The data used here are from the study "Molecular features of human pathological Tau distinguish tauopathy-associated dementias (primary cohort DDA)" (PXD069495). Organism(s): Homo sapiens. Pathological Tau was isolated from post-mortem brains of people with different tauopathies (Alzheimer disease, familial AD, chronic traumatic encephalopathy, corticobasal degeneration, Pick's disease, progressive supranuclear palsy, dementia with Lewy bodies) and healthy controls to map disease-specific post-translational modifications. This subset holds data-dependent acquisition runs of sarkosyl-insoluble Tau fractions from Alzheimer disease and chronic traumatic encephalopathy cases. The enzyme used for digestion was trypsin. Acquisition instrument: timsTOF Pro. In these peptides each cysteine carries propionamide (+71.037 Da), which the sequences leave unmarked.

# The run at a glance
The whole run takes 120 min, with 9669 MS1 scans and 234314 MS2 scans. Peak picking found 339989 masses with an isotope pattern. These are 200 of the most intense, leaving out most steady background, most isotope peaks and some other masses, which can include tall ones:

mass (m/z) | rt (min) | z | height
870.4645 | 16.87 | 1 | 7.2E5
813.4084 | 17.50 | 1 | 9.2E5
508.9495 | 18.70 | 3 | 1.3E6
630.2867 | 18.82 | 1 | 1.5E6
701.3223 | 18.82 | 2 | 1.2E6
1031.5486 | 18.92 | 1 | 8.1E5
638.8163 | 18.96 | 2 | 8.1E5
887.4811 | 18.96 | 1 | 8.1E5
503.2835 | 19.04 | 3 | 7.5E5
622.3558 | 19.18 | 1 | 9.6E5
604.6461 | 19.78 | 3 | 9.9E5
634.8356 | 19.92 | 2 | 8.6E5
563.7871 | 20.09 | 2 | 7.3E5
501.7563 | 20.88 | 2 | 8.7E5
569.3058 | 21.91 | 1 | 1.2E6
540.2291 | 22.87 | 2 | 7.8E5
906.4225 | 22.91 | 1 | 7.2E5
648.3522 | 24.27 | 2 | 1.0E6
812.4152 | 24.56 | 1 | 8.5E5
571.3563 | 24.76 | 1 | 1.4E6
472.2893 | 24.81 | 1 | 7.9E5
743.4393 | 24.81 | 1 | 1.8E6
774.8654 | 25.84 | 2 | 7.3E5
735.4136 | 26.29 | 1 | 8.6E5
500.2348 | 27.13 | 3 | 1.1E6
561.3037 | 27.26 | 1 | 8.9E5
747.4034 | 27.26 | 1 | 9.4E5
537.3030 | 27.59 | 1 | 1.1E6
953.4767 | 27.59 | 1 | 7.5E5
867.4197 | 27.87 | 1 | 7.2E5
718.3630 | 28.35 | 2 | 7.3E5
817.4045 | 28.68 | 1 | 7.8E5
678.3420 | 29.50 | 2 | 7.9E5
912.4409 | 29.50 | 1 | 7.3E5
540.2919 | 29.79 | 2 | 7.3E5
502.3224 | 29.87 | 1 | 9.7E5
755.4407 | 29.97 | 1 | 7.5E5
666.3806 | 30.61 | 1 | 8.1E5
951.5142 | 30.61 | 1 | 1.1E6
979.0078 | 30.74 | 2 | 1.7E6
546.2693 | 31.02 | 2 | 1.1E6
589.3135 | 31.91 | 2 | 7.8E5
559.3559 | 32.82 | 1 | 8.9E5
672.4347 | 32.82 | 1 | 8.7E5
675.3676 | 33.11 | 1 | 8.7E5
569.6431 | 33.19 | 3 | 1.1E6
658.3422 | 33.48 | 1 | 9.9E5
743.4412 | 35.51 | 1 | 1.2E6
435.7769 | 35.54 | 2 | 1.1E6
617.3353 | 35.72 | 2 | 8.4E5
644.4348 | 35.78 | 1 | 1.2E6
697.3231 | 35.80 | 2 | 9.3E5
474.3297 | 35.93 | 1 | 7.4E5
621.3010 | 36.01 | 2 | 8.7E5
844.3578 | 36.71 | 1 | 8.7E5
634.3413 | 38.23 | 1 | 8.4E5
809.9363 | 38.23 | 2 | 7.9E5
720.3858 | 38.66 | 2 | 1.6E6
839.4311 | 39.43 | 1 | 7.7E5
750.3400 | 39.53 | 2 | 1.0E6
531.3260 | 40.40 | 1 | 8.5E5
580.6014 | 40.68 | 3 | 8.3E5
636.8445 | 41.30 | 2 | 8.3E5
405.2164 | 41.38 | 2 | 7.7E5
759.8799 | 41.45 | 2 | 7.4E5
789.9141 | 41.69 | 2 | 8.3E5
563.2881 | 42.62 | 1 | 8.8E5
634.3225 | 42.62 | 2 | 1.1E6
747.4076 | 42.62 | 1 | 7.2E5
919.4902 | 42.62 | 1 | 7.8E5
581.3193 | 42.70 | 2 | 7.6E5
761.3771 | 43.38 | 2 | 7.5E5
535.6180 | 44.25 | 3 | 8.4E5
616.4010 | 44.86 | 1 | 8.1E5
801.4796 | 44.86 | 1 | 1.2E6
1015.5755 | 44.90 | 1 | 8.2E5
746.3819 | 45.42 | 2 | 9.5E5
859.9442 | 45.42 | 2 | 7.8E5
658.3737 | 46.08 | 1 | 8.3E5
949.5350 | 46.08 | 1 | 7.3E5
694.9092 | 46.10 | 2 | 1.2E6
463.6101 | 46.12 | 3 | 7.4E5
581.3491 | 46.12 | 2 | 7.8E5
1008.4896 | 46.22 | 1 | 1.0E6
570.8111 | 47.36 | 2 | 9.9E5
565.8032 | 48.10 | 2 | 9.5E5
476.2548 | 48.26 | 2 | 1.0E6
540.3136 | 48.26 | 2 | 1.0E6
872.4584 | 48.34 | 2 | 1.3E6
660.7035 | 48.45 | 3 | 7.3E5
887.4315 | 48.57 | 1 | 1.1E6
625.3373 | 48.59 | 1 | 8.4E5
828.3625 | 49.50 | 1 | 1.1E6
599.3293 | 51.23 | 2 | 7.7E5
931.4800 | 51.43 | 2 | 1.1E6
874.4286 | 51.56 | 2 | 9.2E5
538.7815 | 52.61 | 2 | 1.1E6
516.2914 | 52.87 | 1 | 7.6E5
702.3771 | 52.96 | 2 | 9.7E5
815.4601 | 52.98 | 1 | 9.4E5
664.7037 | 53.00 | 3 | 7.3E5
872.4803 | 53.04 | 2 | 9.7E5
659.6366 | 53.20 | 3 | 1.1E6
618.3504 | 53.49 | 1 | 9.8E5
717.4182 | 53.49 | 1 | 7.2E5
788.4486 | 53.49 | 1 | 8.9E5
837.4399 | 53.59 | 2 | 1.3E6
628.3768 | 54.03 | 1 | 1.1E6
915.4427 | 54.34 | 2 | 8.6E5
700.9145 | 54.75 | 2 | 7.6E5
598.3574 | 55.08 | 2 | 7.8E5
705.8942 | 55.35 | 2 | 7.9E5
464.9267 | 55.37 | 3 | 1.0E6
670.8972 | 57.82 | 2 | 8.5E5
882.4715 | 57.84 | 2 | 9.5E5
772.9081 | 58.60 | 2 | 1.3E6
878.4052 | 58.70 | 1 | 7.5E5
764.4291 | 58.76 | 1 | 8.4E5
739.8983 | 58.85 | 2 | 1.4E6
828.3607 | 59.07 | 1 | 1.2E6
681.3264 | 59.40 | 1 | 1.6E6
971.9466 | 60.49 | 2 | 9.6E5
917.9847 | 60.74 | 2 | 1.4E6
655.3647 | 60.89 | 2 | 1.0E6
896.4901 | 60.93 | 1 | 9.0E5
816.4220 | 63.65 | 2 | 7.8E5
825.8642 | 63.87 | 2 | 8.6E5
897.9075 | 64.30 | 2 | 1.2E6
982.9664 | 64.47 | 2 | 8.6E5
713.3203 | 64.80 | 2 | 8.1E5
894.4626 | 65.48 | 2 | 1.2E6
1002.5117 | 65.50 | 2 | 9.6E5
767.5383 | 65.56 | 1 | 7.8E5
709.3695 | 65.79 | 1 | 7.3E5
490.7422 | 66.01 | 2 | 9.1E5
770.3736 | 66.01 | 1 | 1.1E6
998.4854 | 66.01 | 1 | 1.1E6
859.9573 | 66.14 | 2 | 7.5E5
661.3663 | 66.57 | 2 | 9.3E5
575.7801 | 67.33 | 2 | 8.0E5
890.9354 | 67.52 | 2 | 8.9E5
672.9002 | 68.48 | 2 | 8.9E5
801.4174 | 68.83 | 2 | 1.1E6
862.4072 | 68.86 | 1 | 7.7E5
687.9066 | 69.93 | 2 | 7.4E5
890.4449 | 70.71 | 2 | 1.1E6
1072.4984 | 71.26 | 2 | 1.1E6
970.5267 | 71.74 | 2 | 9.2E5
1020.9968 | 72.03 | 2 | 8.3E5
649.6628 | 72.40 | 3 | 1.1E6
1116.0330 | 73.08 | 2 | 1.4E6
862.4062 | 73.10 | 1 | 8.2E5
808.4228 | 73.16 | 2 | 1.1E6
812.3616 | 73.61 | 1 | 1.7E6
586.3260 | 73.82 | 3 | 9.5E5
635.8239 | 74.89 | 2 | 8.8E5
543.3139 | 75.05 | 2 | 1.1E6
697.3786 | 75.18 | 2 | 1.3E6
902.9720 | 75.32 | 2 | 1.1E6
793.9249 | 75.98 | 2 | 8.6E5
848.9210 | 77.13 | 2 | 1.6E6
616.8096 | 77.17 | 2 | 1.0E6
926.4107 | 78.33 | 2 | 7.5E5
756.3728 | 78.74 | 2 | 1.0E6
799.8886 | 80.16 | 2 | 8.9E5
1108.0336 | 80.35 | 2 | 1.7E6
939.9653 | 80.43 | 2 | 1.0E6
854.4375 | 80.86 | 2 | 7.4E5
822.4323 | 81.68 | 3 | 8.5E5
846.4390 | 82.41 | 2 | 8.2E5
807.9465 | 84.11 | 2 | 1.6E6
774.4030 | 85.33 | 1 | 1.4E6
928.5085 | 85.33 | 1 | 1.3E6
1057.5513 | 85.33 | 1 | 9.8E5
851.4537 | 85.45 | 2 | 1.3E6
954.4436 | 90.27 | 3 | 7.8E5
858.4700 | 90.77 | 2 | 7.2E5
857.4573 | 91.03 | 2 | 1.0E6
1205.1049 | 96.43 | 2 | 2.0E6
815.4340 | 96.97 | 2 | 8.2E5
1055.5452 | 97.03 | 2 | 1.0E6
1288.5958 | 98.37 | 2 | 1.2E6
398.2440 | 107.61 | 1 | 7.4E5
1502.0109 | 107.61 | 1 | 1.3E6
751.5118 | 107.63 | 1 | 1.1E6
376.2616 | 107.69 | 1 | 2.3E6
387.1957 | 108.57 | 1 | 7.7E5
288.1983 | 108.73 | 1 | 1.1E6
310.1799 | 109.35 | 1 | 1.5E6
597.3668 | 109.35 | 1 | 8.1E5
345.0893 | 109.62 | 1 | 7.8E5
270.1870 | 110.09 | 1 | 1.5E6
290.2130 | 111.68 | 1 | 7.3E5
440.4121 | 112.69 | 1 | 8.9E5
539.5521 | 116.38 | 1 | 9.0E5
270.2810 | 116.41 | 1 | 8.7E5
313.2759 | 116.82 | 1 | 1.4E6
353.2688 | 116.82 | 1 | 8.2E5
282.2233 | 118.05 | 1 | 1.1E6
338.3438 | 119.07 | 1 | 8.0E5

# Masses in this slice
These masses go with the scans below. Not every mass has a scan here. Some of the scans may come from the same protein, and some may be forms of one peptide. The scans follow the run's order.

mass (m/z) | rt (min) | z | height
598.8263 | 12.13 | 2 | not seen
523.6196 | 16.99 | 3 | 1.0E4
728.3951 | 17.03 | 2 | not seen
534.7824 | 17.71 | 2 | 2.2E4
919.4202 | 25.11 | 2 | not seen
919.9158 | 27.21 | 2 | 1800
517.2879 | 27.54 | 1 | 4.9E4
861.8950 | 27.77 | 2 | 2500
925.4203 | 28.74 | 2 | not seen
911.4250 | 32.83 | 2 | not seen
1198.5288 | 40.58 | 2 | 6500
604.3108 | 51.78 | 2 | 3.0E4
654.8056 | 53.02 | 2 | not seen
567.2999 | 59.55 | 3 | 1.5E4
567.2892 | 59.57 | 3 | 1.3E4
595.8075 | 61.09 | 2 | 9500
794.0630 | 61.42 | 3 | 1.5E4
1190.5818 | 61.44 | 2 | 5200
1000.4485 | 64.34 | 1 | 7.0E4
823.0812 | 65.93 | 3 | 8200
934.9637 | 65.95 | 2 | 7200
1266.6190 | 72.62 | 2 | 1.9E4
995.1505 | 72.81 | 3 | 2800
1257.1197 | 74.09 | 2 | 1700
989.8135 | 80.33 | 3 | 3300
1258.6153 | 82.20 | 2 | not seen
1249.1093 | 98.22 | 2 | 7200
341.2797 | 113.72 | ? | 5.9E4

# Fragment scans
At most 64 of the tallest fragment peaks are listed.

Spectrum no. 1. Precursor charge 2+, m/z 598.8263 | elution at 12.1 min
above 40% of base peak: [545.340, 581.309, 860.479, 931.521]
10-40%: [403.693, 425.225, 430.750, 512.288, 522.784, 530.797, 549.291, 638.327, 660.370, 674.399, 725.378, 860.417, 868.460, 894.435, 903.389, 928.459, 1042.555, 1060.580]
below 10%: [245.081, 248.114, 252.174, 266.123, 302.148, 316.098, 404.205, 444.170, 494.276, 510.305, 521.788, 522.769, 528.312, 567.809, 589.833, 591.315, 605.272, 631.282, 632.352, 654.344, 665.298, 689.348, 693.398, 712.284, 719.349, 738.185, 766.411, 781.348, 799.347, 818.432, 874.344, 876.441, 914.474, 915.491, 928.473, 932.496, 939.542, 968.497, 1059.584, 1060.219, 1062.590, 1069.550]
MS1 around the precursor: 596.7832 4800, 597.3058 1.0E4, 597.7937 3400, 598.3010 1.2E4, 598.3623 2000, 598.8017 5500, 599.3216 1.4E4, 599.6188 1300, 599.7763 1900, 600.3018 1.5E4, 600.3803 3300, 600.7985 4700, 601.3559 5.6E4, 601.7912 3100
Fragment annotation: {"y4": 545.340, "y5": 660.370, "y7": 860.479, "y7^2+": 430.750, "y8": 931.521, "y9": 1059.584, "b2": 266.123, "b7": 781.348, "b8": 894.435, "y4-NH3": 528.312, "y9-NH3": 1042.555, "y9-NH3^2+": 521.788, "b2-H2O": 248.114}
Matches:
1) HQASIN(deam)ELKR (confidence 99%)
From: Band 4.1-like protein 1 (EPB41L1, Q9H4G0)

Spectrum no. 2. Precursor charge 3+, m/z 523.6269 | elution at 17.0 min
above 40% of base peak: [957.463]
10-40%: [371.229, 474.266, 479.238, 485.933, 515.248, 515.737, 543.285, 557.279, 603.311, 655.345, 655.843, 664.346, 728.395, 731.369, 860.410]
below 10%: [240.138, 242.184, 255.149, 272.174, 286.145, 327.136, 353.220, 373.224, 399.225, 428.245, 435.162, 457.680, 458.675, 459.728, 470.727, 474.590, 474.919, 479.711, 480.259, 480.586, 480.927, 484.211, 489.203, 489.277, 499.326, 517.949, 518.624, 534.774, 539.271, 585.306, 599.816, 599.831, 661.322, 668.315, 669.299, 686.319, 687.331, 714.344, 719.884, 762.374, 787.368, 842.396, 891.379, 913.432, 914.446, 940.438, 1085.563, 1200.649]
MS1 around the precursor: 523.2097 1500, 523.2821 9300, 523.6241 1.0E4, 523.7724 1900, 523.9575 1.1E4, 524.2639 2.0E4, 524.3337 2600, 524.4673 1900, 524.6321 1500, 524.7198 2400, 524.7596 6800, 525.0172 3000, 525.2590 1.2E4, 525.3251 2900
Fragment annotation: {"y2": 272.174, "y3": 373.224, "y4": 474.266, "y5": 603.311, "y6": 731.369, "y7": 860.410, "y8": 957.463, "y8^2+": 479.238, "y9": 1085.563, "y9^2+": 543.285, "y10^2+": 599.831, "y11^2+": 664.346, "y12^2+": 728.395, "y12^3+": 485.933, "b2": 242.184, "b3": 371.229, "y2-NH3": 255.149, "y5-H2O": 585.306, "y6-NH3": 714.344, "y7-H2O": 842.396, "y8-NH3": 940.438, "y8-NH3^2+": 470.727, "y9-NH3^2+": 534.774, "y11-H2O^2+": 655.345, "y11-NH3^2+": 655.843, "y12-NH3^2+": 719.884, "b3-H2O": 353.220, "precursor-NH3^3+": 517.949, "internal KELK": 499.326}
Matches:
1) IKELKPEQETTPR (confidence 99%)
From: Band 4.1-like protein 1 (EPB41L1, Q9H4G0)

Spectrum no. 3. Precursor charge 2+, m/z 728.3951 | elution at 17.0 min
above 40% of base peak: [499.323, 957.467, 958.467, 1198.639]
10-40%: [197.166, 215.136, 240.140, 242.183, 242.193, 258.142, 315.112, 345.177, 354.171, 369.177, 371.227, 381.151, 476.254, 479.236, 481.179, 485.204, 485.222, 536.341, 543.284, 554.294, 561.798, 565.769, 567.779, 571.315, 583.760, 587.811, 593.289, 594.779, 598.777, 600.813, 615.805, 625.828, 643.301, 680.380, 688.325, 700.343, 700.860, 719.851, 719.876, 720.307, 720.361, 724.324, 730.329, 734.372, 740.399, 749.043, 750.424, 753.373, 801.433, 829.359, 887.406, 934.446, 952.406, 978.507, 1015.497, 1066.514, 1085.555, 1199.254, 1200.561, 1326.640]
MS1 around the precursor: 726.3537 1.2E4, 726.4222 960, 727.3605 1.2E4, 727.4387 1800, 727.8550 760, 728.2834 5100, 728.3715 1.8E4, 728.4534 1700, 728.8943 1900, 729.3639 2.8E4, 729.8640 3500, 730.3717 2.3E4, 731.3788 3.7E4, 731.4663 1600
Fragment annotation: {"y8": 957.467, "y8^2+": 479.236, "y9": 1085.555, "y9^2+": 543.284, "y10": 1198.639, "b2": 258.142, "b3": 371.227, "b4": 499.323, "precursor-NH3^2+": 719.876, "y8 M+1": 958.467}
Matches:
1) KELKPEQETTPR (confidence 25%)
2) none of these (confidence 75%)
From: Band 4.1-like protein 1 (EPB41L1, Q9H4G0), if the peptide is right

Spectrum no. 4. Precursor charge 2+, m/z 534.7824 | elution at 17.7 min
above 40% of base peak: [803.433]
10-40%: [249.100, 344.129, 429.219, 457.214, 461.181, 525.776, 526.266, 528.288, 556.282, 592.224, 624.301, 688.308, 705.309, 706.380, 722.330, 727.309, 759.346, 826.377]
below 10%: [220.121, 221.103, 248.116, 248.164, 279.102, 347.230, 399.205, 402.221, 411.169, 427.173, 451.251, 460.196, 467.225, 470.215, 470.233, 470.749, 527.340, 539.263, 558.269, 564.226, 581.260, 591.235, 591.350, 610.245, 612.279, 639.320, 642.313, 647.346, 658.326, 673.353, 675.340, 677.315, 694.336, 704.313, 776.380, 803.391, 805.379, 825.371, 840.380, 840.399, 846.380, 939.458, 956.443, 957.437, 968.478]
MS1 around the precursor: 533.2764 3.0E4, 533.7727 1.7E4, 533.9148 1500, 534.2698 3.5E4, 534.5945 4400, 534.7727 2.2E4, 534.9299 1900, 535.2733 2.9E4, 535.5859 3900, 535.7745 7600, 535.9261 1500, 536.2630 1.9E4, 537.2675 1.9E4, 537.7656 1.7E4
Fragment annotation: {"y2": 248.164, "y3": 347.230, "y5": 591.350, "y6": 706.380, "y7": 803.433, "y7^2+": 402.221, "y8^2+": 470.749, "b6": 722.330, "b2-H2O": 248.116, "b2-NH3": 249.100, "b4-H2O": 460.196, "b4-NH3": 461.181, "b5-H2O": 591.235, "b5-NH3": 592.224, "b6-H2O": 704.313, "b6-NH3": 705.309, "b7-H2O": 803.391, "a6": 694.336, "precursor-H2O^2+": 525.776, "precursor-NH3^2+": 526.266, "internal PDM": 344.129, "internal PDML": 457.214, "internal PDMLV": 556.282}
Matches:
1) QHPDMLVTK (confidence 99%)
From: Band 4.1-like protein 1 (EPB41L1, Q9H4G0)

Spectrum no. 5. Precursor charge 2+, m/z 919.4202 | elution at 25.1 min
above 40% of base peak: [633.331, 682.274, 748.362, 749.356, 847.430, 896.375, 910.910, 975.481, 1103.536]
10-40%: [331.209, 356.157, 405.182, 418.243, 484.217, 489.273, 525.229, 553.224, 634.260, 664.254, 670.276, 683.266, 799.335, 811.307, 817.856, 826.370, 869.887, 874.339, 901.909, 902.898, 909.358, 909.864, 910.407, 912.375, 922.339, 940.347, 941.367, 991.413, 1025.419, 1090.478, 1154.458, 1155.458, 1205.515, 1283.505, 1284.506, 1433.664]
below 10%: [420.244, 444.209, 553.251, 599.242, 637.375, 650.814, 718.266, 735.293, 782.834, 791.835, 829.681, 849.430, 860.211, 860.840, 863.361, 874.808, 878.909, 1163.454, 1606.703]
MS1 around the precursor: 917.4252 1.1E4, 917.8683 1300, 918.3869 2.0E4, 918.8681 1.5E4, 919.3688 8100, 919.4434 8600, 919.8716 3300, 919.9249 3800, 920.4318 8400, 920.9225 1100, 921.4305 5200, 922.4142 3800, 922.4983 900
Fragment annotation: {"y3": 331.209, "y4": 418.243, "y5": 489.273, "y7": 633.331, "y8": 748.362, "y9": 847.430, "y10": 975.481, "y11": 1103.536, "y14": 1433.664, "y16^2+": 826.370, "y17^2+": 869.887, "b4": 405.182, "b6": 634.260, "b7": 735.293, "b8": 863.361, "b9": 991.413, "b10": 1090.478, "b11": 1205.515, "b16": 1606.703, "y13-H2O^2+": 650.814, "y16-NH3^2+": 817.856, "b7-NH3": 718.266, "precursor-H2O^2+": 910.407, "precursor-NH3^2+": 910.910}
Matches:
1) VSAM(ox)DNTQQVDGSASVGR (confidence 99%)
From: Band 4.1-like protein 1 (EPB41L1, Q9H4G0)

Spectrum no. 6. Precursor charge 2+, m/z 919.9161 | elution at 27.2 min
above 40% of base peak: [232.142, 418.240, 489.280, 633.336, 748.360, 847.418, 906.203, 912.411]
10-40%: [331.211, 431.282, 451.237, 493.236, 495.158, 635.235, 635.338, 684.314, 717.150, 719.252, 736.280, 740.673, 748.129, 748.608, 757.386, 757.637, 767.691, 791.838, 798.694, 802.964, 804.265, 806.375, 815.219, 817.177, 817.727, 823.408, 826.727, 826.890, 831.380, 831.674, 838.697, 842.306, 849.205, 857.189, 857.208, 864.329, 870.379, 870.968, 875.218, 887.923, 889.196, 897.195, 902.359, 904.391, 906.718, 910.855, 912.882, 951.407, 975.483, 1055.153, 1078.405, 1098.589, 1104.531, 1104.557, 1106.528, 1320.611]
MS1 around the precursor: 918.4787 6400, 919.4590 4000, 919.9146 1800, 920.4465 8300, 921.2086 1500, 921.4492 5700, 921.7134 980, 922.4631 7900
Relative to scan 5, the neutral mass is about 0.99 Da heavier. Shared peaks include scan 5's y3, y4, y5, y7, y8, y9 and y10. Shifted by that mass, divided by the ion's charge: scan 5's b7 to 736.280, y17^2+ to 870.379.
Fragment annotation: {"y2": 232.142, "y3": 331.211, "y4": 418.240, "y5": 489.280, "y7": 633.336, "y8": 748.360, "y9": 847.418, "y10": 975.483, "y17^2+": 870.379, "b6": 635.235, "b7": 736.280, "b8": 864.329, "b7-NH3": 719.252}
Matches:
1) VSAM(ox)DN(deam)TQQVDGSASVGR (confidence 75%)
2) VSAM(ox)DNTQ(deam)QVDGSASVGR (confidence 15%)
Too few site-determining ions to place the modification firmly.
From: Band 4.1-like protein 1 (EPB41L1, Q9H4G0)

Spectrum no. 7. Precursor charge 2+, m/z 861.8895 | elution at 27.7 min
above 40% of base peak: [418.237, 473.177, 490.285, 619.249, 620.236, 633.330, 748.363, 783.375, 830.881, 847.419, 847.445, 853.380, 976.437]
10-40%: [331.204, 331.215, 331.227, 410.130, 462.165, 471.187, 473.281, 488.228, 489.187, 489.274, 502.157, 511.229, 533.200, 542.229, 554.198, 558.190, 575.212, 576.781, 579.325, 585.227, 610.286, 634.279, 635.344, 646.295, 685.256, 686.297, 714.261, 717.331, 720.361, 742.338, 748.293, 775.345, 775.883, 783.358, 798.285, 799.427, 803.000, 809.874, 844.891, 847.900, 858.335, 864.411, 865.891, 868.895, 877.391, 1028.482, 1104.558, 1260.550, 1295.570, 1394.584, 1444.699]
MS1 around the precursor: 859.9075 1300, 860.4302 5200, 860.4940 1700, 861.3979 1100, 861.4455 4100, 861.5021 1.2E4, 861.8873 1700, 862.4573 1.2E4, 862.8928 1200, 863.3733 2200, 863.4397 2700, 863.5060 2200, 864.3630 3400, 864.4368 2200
Relative to scan 5, the neutral mass is about 115.06 Da lighter. Recurring here: scan 5's y3, y4, y5, y7, y8 and y9. Shifted by that mass: that scan's b7 to 620.236 (b6 here), b8 to 748.293 (b7 here).
Fragment annotation: {"y3": 331.204, "y4": 418.237, "y5": 489.274, "y7": 633.330, "y8": 748.363, "y9": 847.419, "y14^2+": 717.331, "b6": 620.236, "b7": 748.293, "y16-NH3^2+": 809.874, "b5-NH3": 502.157, "b8-H2O": 858.335, "precursor-NH3^2+": 853.380, "internal MDNT": 462.165}
Matches:
1) SAMDNTQQVDGSASVGR (confidence 99%)
From: Band 4.1-like protein 1 (EPB41L1, Q9H4G0)

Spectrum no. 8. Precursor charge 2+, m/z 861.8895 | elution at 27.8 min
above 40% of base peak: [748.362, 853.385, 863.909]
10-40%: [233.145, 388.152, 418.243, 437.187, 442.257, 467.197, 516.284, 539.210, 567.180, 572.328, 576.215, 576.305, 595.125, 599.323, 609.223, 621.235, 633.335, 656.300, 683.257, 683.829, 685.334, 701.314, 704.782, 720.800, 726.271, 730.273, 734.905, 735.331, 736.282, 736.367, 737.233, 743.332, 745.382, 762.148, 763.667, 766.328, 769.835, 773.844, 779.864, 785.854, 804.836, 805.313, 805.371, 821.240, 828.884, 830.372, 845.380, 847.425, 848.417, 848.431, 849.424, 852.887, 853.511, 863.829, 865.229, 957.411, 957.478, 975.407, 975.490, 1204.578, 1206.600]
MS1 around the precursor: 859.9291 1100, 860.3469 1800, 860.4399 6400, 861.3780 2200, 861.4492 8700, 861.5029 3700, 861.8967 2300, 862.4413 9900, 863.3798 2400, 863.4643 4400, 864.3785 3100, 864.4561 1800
Same precursor as scan 7 and at about the same time. Recurring here: scan 7's y4, y7, y8 and y9.
Fragment annotation: {"y4": 418.243, "y6": 576.305, "y7": 633.335, "y8": 748.362, "y9": 847.425, "y10": 975.490, "y12": 1204.578, "b9": 975.407, "y10-H2O": 957.478, "y15-H2O^2+": 773.844, "b7-H2O": 730.273, "b9-H2O": 957.411, "precursor-H2O^2+": 852.887, "precursor-NH3^2+": 853.385}
Matches:
1) SAMDNTQQVDGSASVGR (confidence 90%)
From: Band 4.1-like protein 1 (EPB41L1, Q9H4G0)

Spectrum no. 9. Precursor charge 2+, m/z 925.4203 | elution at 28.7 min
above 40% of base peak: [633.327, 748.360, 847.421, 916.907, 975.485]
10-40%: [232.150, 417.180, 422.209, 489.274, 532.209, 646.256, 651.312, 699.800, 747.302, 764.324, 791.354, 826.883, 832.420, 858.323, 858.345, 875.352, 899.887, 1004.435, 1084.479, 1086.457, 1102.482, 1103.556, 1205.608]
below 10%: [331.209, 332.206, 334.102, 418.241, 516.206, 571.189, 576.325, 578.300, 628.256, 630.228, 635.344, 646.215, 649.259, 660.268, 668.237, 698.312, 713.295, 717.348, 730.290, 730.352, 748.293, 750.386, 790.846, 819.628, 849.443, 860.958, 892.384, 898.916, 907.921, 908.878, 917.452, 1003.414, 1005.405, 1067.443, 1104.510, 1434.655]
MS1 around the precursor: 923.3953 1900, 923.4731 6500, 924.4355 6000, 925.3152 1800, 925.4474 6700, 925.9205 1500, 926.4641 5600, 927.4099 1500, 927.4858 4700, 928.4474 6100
Against scan 5, the neutral mass is about 12.00 Da heavier. Recurring here: that scan's y3, y4, y5, y7, y8, y9, y10 and y11. Shifted by that mass: that scan's b4 to 417.180, b6 to 646.256, b7 to 747.302, b8 to 875.352, b9 to 1003.414.
Fragment annotation: {"y3": 331.209, "y4": 418.241, "y5": 489.274, "y7": 633.327, "y8": 748.360, "y9": 847.421, "y10": 975.485, "y11": 1103.556, "y14^2+": 717.348, "b4": 417.180, "b5": 532.209, "b6": 646.256, "b7": 747.302, "b8": 875.352, "b9": 1003.414, "b10": 1102.482, "y8-H2O": 730.352, "y13-NH3^2+": 651.312, "b8-NH3": 858.323, "b10-H2O": 1084.479, "precursor-NH3^2+": 916.907}
Matches:
1) (fo)-VSAMDNTQQVDGSASVGR (confidence 90%)
From: Band 4.1-like protein 1 (EPB41L1, Q9H4G0)

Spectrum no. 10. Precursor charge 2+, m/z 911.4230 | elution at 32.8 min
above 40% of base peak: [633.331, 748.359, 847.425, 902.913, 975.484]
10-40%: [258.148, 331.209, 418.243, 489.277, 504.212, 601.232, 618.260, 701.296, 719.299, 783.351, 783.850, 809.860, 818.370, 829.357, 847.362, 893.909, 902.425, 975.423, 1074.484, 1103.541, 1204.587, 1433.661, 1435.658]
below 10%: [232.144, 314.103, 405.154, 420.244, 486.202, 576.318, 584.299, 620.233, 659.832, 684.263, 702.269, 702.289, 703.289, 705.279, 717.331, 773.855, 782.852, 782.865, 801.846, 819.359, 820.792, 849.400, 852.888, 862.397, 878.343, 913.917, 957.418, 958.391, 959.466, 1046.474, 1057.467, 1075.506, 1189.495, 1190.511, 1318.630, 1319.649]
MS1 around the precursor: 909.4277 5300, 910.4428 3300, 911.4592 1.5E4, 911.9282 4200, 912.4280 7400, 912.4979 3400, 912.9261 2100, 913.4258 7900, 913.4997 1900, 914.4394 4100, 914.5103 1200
Compared with scan 5, this peptide measures about 15.99 Da lighter. The peaks in common include scan 5's y4, y5, y7, y8, y9, y10, y11 and y14. Shifted by that mass: that scan's b6 to 618.260, b7 to 719.299, b8 to 847.362, b9 to 975.423, b10 to 1074.484.
Fragment annotation: {"y2": 232.144, "y3": 331.209, "y4": 418.243, "y5": 489.277, "y6": 576.318, "y7": 633.331, "y8": 748.359, "y9": 847.425, "y10": 975.484, "y11": 1103.541, "y12": 1204.587, "y13": 1318.630, "y13^2+": 659.832, "y14": 1433.661, "y14^2+": 717.331, "y15^2+": 782.852, "y16^2+": 818.370, "b3": 258.148, "b5": 504.212, "b6": 618.260, "b7": 719.299, "b8": 847.362, "b9": 975.423, "b10": 1074.484, "b11": 1189.495, "y15-H2O^2+": 773.855, "y16-NH3^2+": 809.860, "y17-H2O^2+": 852.888, "b5-H2O": 486.202, "b6-NH3": 601.232, "b7-H2O": 701.296, "b7-NH3": 702.269, "b8-H2O": 829.357, "b9-H2O": 957.418, "b9-NH3": 958.391, "b10-NH3": 1057.467, "precursor-H2O^2+": 902.425, "precursor-NH3^2+": 902.913, "y15^2+ M+1": 783.351, "y15^2+ M+2": 783.850}
Matches:
1) VSAMDNTQQVDGSASVGR (confidence 99%)
From: Band 4.1-like protein 1 (EPB41L1, Q9H4G0)

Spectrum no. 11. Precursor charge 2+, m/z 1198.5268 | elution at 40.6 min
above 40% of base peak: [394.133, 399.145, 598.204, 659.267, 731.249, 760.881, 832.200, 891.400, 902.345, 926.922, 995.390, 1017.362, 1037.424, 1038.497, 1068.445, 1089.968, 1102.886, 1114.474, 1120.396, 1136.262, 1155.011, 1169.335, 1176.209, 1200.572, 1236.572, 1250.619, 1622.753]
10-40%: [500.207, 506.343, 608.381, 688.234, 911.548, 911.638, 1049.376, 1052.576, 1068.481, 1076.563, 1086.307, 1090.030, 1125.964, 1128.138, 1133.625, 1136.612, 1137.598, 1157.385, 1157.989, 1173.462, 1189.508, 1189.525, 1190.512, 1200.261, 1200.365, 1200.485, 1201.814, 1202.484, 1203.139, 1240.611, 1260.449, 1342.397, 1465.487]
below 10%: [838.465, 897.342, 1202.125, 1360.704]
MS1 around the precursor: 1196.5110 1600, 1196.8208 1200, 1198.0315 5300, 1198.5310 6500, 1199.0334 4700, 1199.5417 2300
Fragment annotation: {"y4": 506.343, "y9": 1136.612, "y19^2+": 1114.474, "b5": 500.207, "b9": 902.345, "b10": 1017.362, "b12": 1260.449, "b18^2+": 995.390, "precursor-H2O^2+": 1189.525}
Matches:
1) APESDTGDEDQDQER(cit)DTVFLK (confidence 20%)
2) APESDTGDEDQDQERDTVFLK picked at isotope +1 (confidence 10%)
3) none of these (confidence 70%)
From: Band 4.1-like protein 1 (EPB41L1, Q9H4G0), if the peptide is right

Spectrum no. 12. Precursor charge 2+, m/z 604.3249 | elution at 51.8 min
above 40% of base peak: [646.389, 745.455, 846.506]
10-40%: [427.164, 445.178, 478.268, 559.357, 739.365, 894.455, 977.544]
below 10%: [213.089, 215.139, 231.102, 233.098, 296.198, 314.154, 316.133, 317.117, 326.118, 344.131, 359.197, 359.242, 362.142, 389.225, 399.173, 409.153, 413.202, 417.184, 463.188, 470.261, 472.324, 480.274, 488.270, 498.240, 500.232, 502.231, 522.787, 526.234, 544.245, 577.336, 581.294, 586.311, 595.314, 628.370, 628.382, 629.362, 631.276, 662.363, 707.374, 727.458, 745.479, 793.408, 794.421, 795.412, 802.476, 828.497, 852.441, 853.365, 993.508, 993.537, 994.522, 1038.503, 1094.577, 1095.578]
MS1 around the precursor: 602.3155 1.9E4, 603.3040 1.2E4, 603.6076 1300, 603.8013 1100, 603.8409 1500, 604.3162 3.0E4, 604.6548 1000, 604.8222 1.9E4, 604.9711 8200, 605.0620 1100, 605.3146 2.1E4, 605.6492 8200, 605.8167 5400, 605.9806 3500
Fragment annotation: {"y3": 359.242, "y4": 472.324, "y5": 559.357, "y6": 646.389, "y7": 745.455, "y8": 846.506, "y9": 977.544, "b2": 231.102, "b3": 362.142, "b4": 463.188, "y6-H2O": 628.382, "y6-NH3": 629.362, "y7-H2O": 727.458, "y8-H2O": 828.497, "y9-H2O^2+": 480.274, "b2-H2O": 213.089, "b3-H2O": 344.131, "b4-H2O": 445.178, "b5-H2O": 544.245, "b6-H2O": 631.276, "precursor-H2O^2+": 595.314}
Matches:
1) ETMTVSSLAIR (confidence 99%)
From: Band 4.1-like protein 1 (EPB41L1, Q9H4G0)

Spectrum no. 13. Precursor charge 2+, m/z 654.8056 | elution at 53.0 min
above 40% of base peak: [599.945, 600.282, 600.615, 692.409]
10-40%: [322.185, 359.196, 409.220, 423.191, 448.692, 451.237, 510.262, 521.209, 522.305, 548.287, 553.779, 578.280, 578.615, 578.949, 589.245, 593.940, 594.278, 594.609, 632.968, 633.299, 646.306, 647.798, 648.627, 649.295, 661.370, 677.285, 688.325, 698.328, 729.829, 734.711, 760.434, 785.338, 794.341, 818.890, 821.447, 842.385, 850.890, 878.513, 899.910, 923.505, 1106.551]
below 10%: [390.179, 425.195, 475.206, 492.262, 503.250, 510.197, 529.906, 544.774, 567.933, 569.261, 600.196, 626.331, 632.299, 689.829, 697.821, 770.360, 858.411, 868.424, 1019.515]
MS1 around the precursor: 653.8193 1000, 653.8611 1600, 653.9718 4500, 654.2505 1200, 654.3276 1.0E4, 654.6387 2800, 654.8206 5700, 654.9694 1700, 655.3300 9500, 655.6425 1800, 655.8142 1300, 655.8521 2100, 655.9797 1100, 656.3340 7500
Fragment annotation: {"y3": 409.220, "y4": 522.305, "y6": 692.409, "y7": 821.447, "y9": 1019.515, "y9^2+": 510.262, "y10": 1106.551, "y10^2+": 553.779, "y10-H2O^2+": 544.774}
Matches:
1) SDSDT(-h2o)EGLLFSR (confidence 45%)
2) SDSD(-h2o)TEGLLFSR (confidence 35%)
3) SDS(-h2o)DTEGLLFSR (confidence 10%)
Too few site-determining ions to place the modification firmly.
From: Band 4.1-like protein 1 (EPB41L1, Q9H4G0)

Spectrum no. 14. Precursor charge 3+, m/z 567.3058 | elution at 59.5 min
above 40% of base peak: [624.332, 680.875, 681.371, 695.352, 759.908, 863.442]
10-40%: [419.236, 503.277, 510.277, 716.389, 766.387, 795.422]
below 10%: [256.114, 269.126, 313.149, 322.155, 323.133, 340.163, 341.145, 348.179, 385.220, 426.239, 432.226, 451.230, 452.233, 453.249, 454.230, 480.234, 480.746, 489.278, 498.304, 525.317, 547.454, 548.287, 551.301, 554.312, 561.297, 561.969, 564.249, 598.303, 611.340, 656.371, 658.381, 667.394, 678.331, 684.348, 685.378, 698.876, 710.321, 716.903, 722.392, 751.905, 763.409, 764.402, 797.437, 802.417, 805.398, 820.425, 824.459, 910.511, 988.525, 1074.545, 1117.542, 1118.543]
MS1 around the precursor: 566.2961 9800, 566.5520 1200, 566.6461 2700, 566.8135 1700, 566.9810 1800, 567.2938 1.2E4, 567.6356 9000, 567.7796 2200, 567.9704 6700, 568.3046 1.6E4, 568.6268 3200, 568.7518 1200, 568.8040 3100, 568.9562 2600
Fragment annotation: nothing assigned
Matches: none found

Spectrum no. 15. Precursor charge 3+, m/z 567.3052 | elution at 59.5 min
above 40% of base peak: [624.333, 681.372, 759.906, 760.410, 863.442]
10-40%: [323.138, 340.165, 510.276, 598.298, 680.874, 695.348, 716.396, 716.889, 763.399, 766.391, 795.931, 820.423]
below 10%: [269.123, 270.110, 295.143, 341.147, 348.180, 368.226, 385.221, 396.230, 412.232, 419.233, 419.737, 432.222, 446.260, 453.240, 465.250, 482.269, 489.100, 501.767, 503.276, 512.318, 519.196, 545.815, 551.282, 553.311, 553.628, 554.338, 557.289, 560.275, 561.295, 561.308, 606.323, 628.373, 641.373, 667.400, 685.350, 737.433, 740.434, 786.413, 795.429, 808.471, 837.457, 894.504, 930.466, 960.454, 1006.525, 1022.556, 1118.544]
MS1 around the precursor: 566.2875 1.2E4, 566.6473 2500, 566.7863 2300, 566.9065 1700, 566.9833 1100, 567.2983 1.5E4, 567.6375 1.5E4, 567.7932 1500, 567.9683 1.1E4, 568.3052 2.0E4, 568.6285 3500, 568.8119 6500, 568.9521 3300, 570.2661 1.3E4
Fragment annotation: nothing assigned
Matches: none found

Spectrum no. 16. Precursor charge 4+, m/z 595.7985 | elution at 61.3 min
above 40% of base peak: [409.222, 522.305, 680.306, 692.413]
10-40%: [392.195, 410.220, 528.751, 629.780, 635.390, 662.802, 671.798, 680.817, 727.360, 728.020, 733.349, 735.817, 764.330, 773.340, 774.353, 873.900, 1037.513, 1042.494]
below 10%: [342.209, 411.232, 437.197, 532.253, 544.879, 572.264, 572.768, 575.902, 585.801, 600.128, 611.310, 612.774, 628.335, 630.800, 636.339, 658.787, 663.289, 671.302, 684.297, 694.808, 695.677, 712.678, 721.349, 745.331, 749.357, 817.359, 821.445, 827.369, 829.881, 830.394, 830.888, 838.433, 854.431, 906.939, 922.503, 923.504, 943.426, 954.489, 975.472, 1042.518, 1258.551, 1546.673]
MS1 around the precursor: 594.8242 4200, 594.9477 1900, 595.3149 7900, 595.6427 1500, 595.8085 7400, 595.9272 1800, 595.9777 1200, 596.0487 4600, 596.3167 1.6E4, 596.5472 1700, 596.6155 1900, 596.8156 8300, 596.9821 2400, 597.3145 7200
Fragment annotation: {"y3": 409.222, "y4": 522.305, "y5": 635.390, "y6": 692.413, "y7^2+": 411.232, "y8": 922.503, "y19^3+": 727.360, "y3-NH3": 392.195, "y15-H2O^2+": 854.431, "y8 M+1": 923.504}
Matches:
1) SLPELDRDKSDSDTEGLLFSR (confidence 90%)
From: Band 4.1-like protein 1 (EPB41L1, Q9H4G0)

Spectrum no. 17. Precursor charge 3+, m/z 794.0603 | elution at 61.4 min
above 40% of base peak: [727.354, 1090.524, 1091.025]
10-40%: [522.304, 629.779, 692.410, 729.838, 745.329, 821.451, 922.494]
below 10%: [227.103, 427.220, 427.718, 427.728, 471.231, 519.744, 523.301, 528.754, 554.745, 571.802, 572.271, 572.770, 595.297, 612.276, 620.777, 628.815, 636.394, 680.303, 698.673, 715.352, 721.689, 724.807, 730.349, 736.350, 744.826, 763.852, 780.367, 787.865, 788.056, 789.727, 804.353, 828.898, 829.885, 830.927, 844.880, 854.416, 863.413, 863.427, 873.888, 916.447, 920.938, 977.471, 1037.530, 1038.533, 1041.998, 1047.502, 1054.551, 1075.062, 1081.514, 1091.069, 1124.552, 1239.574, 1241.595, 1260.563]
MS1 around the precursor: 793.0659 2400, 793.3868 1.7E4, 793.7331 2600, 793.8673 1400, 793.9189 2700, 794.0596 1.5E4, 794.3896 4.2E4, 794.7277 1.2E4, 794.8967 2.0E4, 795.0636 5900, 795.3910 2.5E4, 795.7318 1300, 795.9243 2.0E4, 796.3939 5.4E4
Same neutral mass as scan 16, at another charge and at about the same time. The peaks in common include that scan's y4, y6, y8 and y19^3+.
Fragment annotation: {"y4": 522.304, "y6": 692.410, "y7": 821.451, "y8": 922.494, "y9": 1037.530, "y10": 1124.552, "y11": 1239.574, "y15^2+": 863.427, "y16^2+": 920.938, "y17^2+": 977.471, "y18^2+": 1041.998, "y19^2+": 1090.524, "y19^3+": 727.354, "b4": 427.220, "b9": 1054.551, "b11^2+": 628.815, "b13^2+": 729.838, "b14^2+": 780.367, "b15^2+": 844.880, "y15-H2O^2+": 854.416, "y19-H2O^2+": 1081.514, "precursor-H2O^3+": 788.056, "y9 M+1": 1038.533, "y19^2+ M+1": 1091.025}
Matches:
1) SLPELDRDKSDSDTEGLLFSR (confidence 99%)
From: Band 4.1-like protein 1 (EPB41L1, Q9H4G0)

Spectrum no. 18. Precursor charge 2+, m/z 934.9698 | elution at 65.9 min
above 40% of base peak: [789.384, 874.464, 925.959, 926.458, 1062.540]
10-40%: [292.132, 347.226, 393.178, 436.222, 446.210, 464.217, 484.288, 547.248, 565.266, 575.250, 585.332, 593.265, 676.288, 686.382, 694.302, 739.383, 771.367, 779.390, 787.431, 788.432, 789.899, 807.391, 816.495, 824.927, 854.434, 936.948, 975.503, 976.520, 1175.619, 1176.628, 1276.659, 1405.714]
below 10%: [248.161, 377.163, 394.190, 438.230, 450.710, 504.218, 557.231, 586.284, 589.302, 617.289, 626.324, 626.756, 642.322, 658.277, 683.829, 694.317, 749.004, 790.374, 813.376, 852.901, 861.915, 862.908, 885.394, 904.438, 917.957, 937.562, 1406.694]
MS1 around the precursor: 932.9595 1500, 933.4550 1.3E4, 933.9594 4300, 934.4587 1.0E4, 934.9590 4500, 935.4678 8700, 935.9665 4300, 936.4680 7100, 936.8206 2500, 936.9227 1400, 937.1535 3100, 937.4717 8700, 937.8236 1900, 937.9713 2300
Fragment annotation: {"y2": 248.161, "y3": 347.226, "y4": 484.288, "y5": 585.332, "y6": 686.382, "y7": 787.431, "y8": 874.464, "y9": 975.503, "y10": 1062.540, "y11": 1175.619, "y12": 1276.659, "y13": 1405.714, "y16^2+": 824.927, "b3": 292.132, "b4": 393.178, "b5": 464.217, "b6": 593.265, "b7": 694.302, "b8": 807.391, "b17^2+": 861.915, "b5-H2O": 446.210, "b6-H2O": 575.250, "b7-H2O": 676.288, "b8-H2O": 789.384, "b17-H2O^2+": 852.901, "a5": 436.222, "a8": 779.390, "precursor-H2O^2+": 925.959, "precursor-NH3^2+": 926.458, "y11 M+1": 1176.628}
Matches:
1) YGATAETLSTSTTTHVTK (confidence 99%)
From: Band 4.1-like protein 1 (EPB41L1, Q9H4G0)

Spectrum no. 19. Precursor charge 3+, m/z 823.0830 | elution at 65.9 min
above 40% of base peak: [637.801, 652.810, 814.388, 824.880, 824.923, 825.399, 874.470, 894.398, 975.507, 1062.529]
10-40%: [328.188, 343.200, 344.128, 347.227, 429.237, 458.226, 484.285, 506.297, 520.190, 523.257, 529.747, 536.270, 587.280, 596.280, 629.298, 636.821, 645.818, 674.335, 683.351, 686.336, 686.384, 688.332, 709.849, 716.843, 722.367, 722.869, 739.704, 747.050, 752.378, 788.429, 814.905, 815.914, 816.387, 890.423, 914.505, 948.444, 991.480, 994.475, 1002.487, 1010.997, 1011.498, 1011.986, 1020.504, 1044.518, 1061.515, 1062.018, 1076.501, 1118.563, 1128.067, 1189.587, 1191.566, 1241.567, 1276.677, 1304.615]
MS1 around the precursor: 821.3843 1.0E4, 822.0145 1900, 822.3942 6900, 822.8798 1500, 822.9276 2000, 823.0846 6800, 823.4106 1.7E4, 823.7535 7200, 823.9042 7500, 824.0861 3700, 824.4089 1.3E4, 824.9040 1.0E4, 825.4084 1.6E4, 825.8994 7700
Fragment annotation: {"y3": 347.227, "y4": 484.285, "y6": 686.384, "y8": 874.470, "y9": 975.507, "y12": 1276.677, "y16^2+": 824.923, "b3": 328.188, "b4": 429.237, "b9": 890.423, "b10": 991.480, "b11": 1062.529, "b12": 1191.566, "y10-NH3^2+": 523.257, "y16-H2O^2+": 815.914, "y20-H2O^2+": 1010.997, "y20-NH3^2+": 1011.498, "y21-H2O^2+": 1061.515, "y21-NH3^2+": 1062.018, "y22-NH3^2+": 1118.563, "b11-H2O": 1044.518}
Matches:
1) DVLTST(-h2o)YGATAETLSTSTTTHVTK (confidence 35%)
2) DVLTS(-h2o)TYGATAETLSTSTTTHVTK (confidence 20%)
3) DVLTSTYGAT(-h2o)AETLSTSTTTHVTK (confidence 15%)
4) DVLTSTYGATAE(-h2o)TLSTSTTTHVTK (confidence 10%)
5) none of these (confidence 20%)
Too few site-determining ions to place the modification firmly.
From: Band 4.1-like protein 1 (EPB41L1, Q9H4G0), if the peptide is right

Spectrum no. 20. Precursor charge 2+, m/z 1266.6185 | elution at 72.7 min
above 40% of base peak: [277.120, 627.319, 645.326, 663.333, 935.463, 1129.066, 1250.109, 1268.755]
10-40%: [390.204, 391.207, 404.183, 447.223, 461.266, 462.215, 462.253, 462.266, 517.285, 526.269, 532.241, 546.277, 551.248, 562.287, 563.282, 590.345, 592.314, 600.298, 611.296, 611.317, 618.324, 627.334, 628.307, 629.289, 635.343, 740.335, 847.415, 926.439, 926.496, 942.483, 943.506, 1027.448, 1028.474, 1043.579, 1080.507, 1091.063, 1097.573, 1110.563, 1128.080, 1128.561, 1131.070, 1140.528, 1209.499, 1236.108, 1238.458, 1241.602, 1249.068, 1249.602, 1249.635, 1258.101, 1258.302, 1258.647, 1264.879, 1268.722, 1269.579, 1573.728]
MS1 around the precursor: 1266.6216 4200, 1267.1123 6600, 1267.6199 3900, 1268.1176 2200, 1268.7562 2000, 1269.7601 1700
Fragment annotation: nothing assigned
Matches: not identified

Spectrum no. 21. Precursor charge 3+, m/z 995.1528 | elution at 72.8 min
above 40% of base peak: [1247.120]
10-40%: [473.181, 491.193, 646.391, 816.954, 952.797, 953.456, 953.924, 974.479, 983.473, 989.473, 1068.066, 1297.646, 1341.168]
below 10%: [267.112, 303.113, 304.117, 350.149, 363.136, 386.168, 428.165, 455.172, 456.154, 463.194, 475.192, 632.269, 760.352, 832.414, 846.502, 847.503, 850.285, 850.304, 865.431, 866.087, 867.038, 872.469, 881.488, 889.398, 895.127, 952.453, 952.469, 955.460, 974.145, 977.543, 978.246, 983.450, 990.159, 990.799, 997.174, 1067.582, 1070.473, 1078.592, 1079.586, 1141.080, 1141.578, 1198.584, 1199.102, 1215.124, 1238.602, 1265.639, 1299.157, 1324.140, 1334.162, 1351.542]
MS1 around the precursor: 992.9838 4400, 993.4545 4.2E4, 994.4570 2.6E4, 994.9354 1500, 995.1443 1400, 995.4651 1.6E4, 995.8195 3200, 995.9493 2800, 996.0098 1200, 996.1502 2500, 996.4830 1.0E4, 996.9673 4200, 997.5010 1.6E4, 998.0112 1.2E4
Compared with scan 12, this peptide measures about 1775.80 Da heavier. The peaks in common include that scan's y6, y8 and y9.
Fragment annotation: {"y6": 646.391, "y8": 846.502, "y9": 977.543, "y10": 1078.592, "y15^2+": 816.954, "y16^2+": 881.488, "y19^2+": 1067.582, "y20^2+": 1141.080, "y21^2+": 1198.584, "y22^2+": 1247.120, "y23^2+": 1297.646, "y24^2+": 1341.168, "y25^3+": 952.453, "b3": 303.113, "b5": 491.193, "b8": 850.304, "b12": 1351.542, "y16-H2O^2+": 872.469, "y22-CH4SO^2+": 1215.124, "y22-NH3^2+": 1238.602, "y23-CH4SO^2+": 1265.639, "b5-H2O": 473.181, "a5": 463.194, "precursor-NH3^3+": 989.473, "internal CST": 363.136, "y10 M+1": 1079.586, "y20^2+ M+1": 1141.578}
Matches:
1) GACSTPDM(ox)PQFEPVKTETMTVSSLAIR (confidence 90%)
From: Band 4.1-like protein 1 (EPB41L1, Q9H4G0)

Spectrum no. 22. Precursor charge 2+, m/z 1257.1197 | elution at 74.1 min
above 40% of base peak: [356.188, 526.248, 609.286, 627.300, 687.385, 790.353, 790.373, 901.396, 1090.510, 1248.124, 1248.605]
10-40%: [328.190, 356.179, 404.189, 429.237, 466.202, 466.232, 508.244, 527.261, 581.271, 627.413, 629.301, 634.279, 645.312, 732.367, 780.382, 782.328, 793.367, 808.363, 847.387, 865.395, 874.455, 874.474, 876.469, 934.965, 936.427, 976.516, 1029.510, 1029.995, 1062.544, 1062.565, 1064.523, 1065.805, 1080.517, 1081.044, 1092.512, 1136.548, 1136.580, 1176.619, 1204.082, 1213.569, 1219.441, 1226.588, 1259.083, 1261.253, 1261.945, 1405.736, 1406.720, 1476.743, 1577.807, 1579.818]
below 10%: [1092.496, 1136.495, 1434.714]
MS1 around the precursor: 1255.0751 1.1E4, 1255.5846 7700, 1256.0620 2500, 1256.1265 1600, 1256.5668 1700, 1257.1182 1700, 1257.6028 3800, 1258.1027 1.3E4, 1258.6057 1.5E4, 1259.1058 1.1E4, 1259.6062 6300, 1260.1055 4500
Fragment annotation: {"y8": 874.455, "y10": 1062.544, "y13": 1405.736, "y14": 1476.743, "y15": 1577.807, "y18^2+": 934.965, "b3": 356.179, "b6": 645.312, "b7": 808.363, "b8": 865.395, "b9": 936.427, "y23-H2O^2+": 1176.619, "b5-H2O": 526.248, "b6-H2O": 627.300, "b7-H2O": 790.353, "b8-H2O": 847.387, "b11-H2O": 1090.510, "a3": 328.190, "a7": 780.382, "precursor-H2O^2+": 1248.124, "precursor-NH3^2+": 1248.605}
Matches:
1) (fo)-DVLTSTYGATAETLSTSTTTHVTK (confidence 15%)
2) DVLTS(fo)TYGATAETLSTSTTTHVTK (confidence 15%)
3) none of these (confidence 70%)
Too few site-determining ions to place the modification firmly.
From: Band 4.1-like protein 1 (EPB41L1, Q9H4G0), if the peptide is right

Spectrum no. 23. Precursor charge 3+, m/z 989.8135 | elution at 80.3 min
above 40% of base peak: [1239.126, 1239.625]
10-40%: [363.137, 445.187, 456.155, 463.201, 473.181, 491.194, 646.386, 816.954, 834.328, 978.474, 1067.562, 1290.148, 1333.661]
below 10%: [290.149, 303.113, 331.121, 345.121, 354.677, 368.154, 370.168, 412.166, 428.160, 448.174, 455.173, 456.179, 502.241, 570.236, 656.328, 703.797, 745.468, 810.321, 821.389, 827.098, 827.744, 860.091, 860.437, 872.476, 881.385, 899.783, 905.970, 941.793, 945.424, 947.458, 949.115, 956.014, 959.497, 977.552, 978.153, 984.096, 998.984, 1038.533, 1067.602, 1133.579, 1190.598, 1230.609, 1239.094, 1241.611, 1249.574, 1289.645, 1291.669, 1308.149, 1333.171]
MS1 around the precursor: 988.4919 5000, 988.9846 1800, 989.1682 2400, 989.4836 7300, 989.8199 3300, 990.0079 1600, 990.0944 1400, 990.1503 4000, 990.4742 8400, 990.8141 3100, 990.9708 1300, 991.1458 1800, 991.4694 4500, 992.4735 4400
Relative to scan 21, the neutral mass is about 16.02 Da lighter. Shared peaks include scan 21's b3, b5, y6, y9, y15^2+ and y19^2+. Moved by the same mass, divided by the ion's charge: that scan's y21^2+ to 1190.598, y22^2+ to 1239.126, y23^2+ to 1289.645, y24^2+ to 1333.171.
Fragment annotation: {"y6": 646.386, "y7": 745.468, "y9": 977.552, "y15^2+": 816.954, "y19^2+": 1067.562, "y21^2+": 1190.598, "y22^2+": 1239.126, "y23^2+": 1289.645, "y24^2+": 1333.171, "b3": 303.113, "b5": 491.194, "b8": 834.328, "b17^2+": 945.424, "y12-NH3": 1291.669, "y16-H2O^2+": 872.476, "y22-NH3^2+": 1230.609, "b5-H2O": 473.181, "b6-H2O": 570.236, "b15-H2O^2+": 821.389, "a5": 463.201, "internal CST-H2O": 345.121, "internal CST": 363.137, "y22^2+ M+1": 1239.625}
Matches:
1) GACSTPDMPQFEPVKTETMTVSSLAIR (confidence 90%)
From: Band 4.1-like protein 1 (EPB41L1, Q9H4G0)

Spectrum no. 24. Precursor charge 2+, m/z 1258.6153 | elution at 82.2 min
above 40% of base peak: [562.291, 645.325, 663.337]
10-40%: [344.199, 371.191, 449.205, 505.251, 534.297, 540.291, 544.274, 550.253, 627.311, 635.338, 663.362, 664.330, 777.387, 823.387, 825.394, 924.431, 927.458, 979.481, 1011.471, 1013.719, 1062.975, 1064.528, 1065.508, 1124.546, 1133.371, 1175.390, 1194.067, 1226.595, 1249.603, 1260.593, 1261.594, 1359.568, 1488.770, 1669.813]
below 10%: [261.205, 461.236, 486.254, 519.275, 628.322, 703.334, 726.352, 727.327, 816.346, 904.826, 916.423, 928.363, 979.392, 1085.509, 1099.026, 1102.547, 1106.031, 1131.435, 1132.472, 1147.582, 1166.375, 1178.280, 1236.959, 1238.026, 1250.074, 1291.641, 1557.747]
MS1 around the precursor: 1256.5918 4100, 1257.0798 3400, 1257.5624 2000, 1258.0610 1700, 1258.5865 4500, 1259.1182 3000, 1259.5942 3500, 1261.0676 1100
Fragment annotation: nothing assigned
Matches: unknown

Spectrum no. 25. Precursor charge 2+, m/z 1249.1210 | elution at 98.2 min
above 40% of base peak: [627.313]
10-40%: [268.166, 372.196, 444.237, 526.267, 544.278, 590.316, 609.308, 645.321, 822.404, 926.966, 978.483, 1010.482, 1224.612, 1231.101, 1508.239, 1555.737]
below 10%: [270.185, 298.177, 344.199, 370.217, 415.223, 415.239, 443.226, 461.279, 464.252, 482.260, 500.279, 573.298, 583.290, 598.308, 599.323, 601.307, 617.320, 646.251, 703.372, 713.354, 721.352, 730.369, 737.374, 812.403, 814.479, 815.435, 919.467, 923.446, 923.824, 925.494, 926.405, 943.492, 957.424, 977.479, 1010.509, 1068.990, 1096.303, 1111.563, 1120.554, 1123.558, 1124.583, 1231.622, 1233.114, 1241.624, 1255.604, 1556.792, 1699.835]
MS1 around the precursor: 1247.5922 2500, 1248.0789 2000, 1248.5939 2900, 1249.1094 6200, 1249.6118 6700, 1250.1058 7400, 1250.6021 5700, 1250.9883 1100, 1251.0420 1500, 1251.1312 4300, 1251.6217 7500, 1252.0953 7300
Fragment annotation: {"y4": 461.279, "y5": 590.316, "y6": 721.352, "y7": 822.404, "y8": 923.446, "y9": 1010.482, "y10": 1123.558, "y11": 1224.612, "y14": 1555.737, "y17^2+": 926.966, "y18^2+": 977.479, "b3": 372.196, "b4": 443.226, "b5": 544.278, "b6": 645.321, "y4-NH3": 444.237, "y5-NH3": 573.298, "y21-NH3^2+": 1111.563, "b5-H2O": 526.267, "b6-H2O": 627.313, "b12-H2O": 1255.604, "b15-H2O": 1556.792, "a3": 344.199, "internal PSI": 298.177}
Matches:
1) (pyro)-EFIATTPSITTETISTTMENSLK (confidence 75%)
2) none of these (confidence 25%)
From: Band 4.1-like protein 1 (EPB41L1, Q9H4G0), if the peptide is right

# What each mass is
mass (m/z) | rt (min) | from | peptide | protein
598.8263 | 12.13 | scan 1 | HQASIN(deam)ELKR | EPB41L1
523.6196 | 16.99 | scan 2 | IKELKPEQETTPR | EPB41L1
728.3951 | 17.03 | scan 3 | KELKPEQETTPR (only a guess) | EPB41L1, if the peptide is right
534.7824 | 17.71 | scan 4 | QHPDMLVTK | EPB41L1
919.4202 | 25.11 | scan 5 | VSAM(ox)DNTQQVDGSASVGR | EPB41L1
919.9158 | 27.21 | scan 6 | VSAM(ox)DN(deam)TQQVDGSASVGR (site uncertain) | EPB41L1
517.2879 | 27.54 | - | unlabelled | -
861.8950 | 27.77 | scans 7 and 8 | SAMDNTQQVDGSASVGR | EPB41L1
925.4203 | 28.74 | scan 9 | (fo)-VSAMDNTQQVDGSASVGR | EPB41L1
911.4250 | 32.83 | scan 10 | VSAMDNTQQVDGSASVGR | EPB41L1
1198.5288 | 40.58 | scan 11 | APESDTGDEDQDQER(cit)DTVFLK (only a guess) | EPB41L1, if the peptide is right
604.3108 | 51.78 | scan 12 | ETMTVSSLAIR | EPB41L1
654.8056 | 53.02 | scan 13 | SDSDT(-h2o)EGLLFSR (site uncertain) | EPB41L1
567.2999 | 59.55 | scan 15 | unlabelled | -
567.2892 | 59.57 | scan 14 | unlabelled | -
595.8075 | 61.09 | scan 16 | SLPELDRDKSDSDTEGLLFSR | EPB41L1
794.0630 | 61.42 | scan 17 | SLPELDRDKSDSDTEGLLFSR | EPB41L1
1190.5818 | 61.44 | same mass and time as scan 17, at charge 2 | SLPELDRDKSDSDTEGLLFSR | EPB41L1
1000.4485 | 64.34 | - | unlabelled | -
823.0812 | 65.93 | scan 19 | DVLTST(-h2o)YGATAETLSTSTTTHVTK (only a guess) | EPB41L1, if the peptide is right
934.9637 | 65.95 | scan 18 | YGATAETLSTSTTTHVTK | EPB41L1
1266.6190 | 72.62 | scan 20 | unlabelled | -
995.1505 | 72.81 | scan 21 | GACSTPDM(ox)PQFEPVKTETMTVSSLAIR | EPB41L1
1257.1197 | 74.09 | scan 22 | (fo)-DVLTSTYGATAETLSTSTTTHVTK (only a guess) | EPB41L1, if the peptide is right
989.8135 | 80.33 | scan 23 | GACSTPDMPQFEPVKTETMTVSSLAIR | EPB41L1
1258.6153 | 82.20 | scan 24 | unlabelled | -
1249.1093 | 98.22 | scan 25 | (pyro)-EFIATTPSITTETISTTMENSLK (uncertain) | EPB41L1, if the peptide is right
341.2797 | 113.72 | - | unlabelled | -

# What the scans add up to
- Scans 1, 2, 4, 5, 6, 7, 8, 9, 10, 12, 13, 16, 17, 18, 21 and 23: 10 peptides of Band 4.1-like protein 1 (EPB41L1, Q9H4G0). These scans cover residues 479-491, 507-516, 639-659, 682-708, 721-738, 796-813 and 852-860 of its 881 residues. Scans 3, 11, 19, 22 and 25 may belong here too.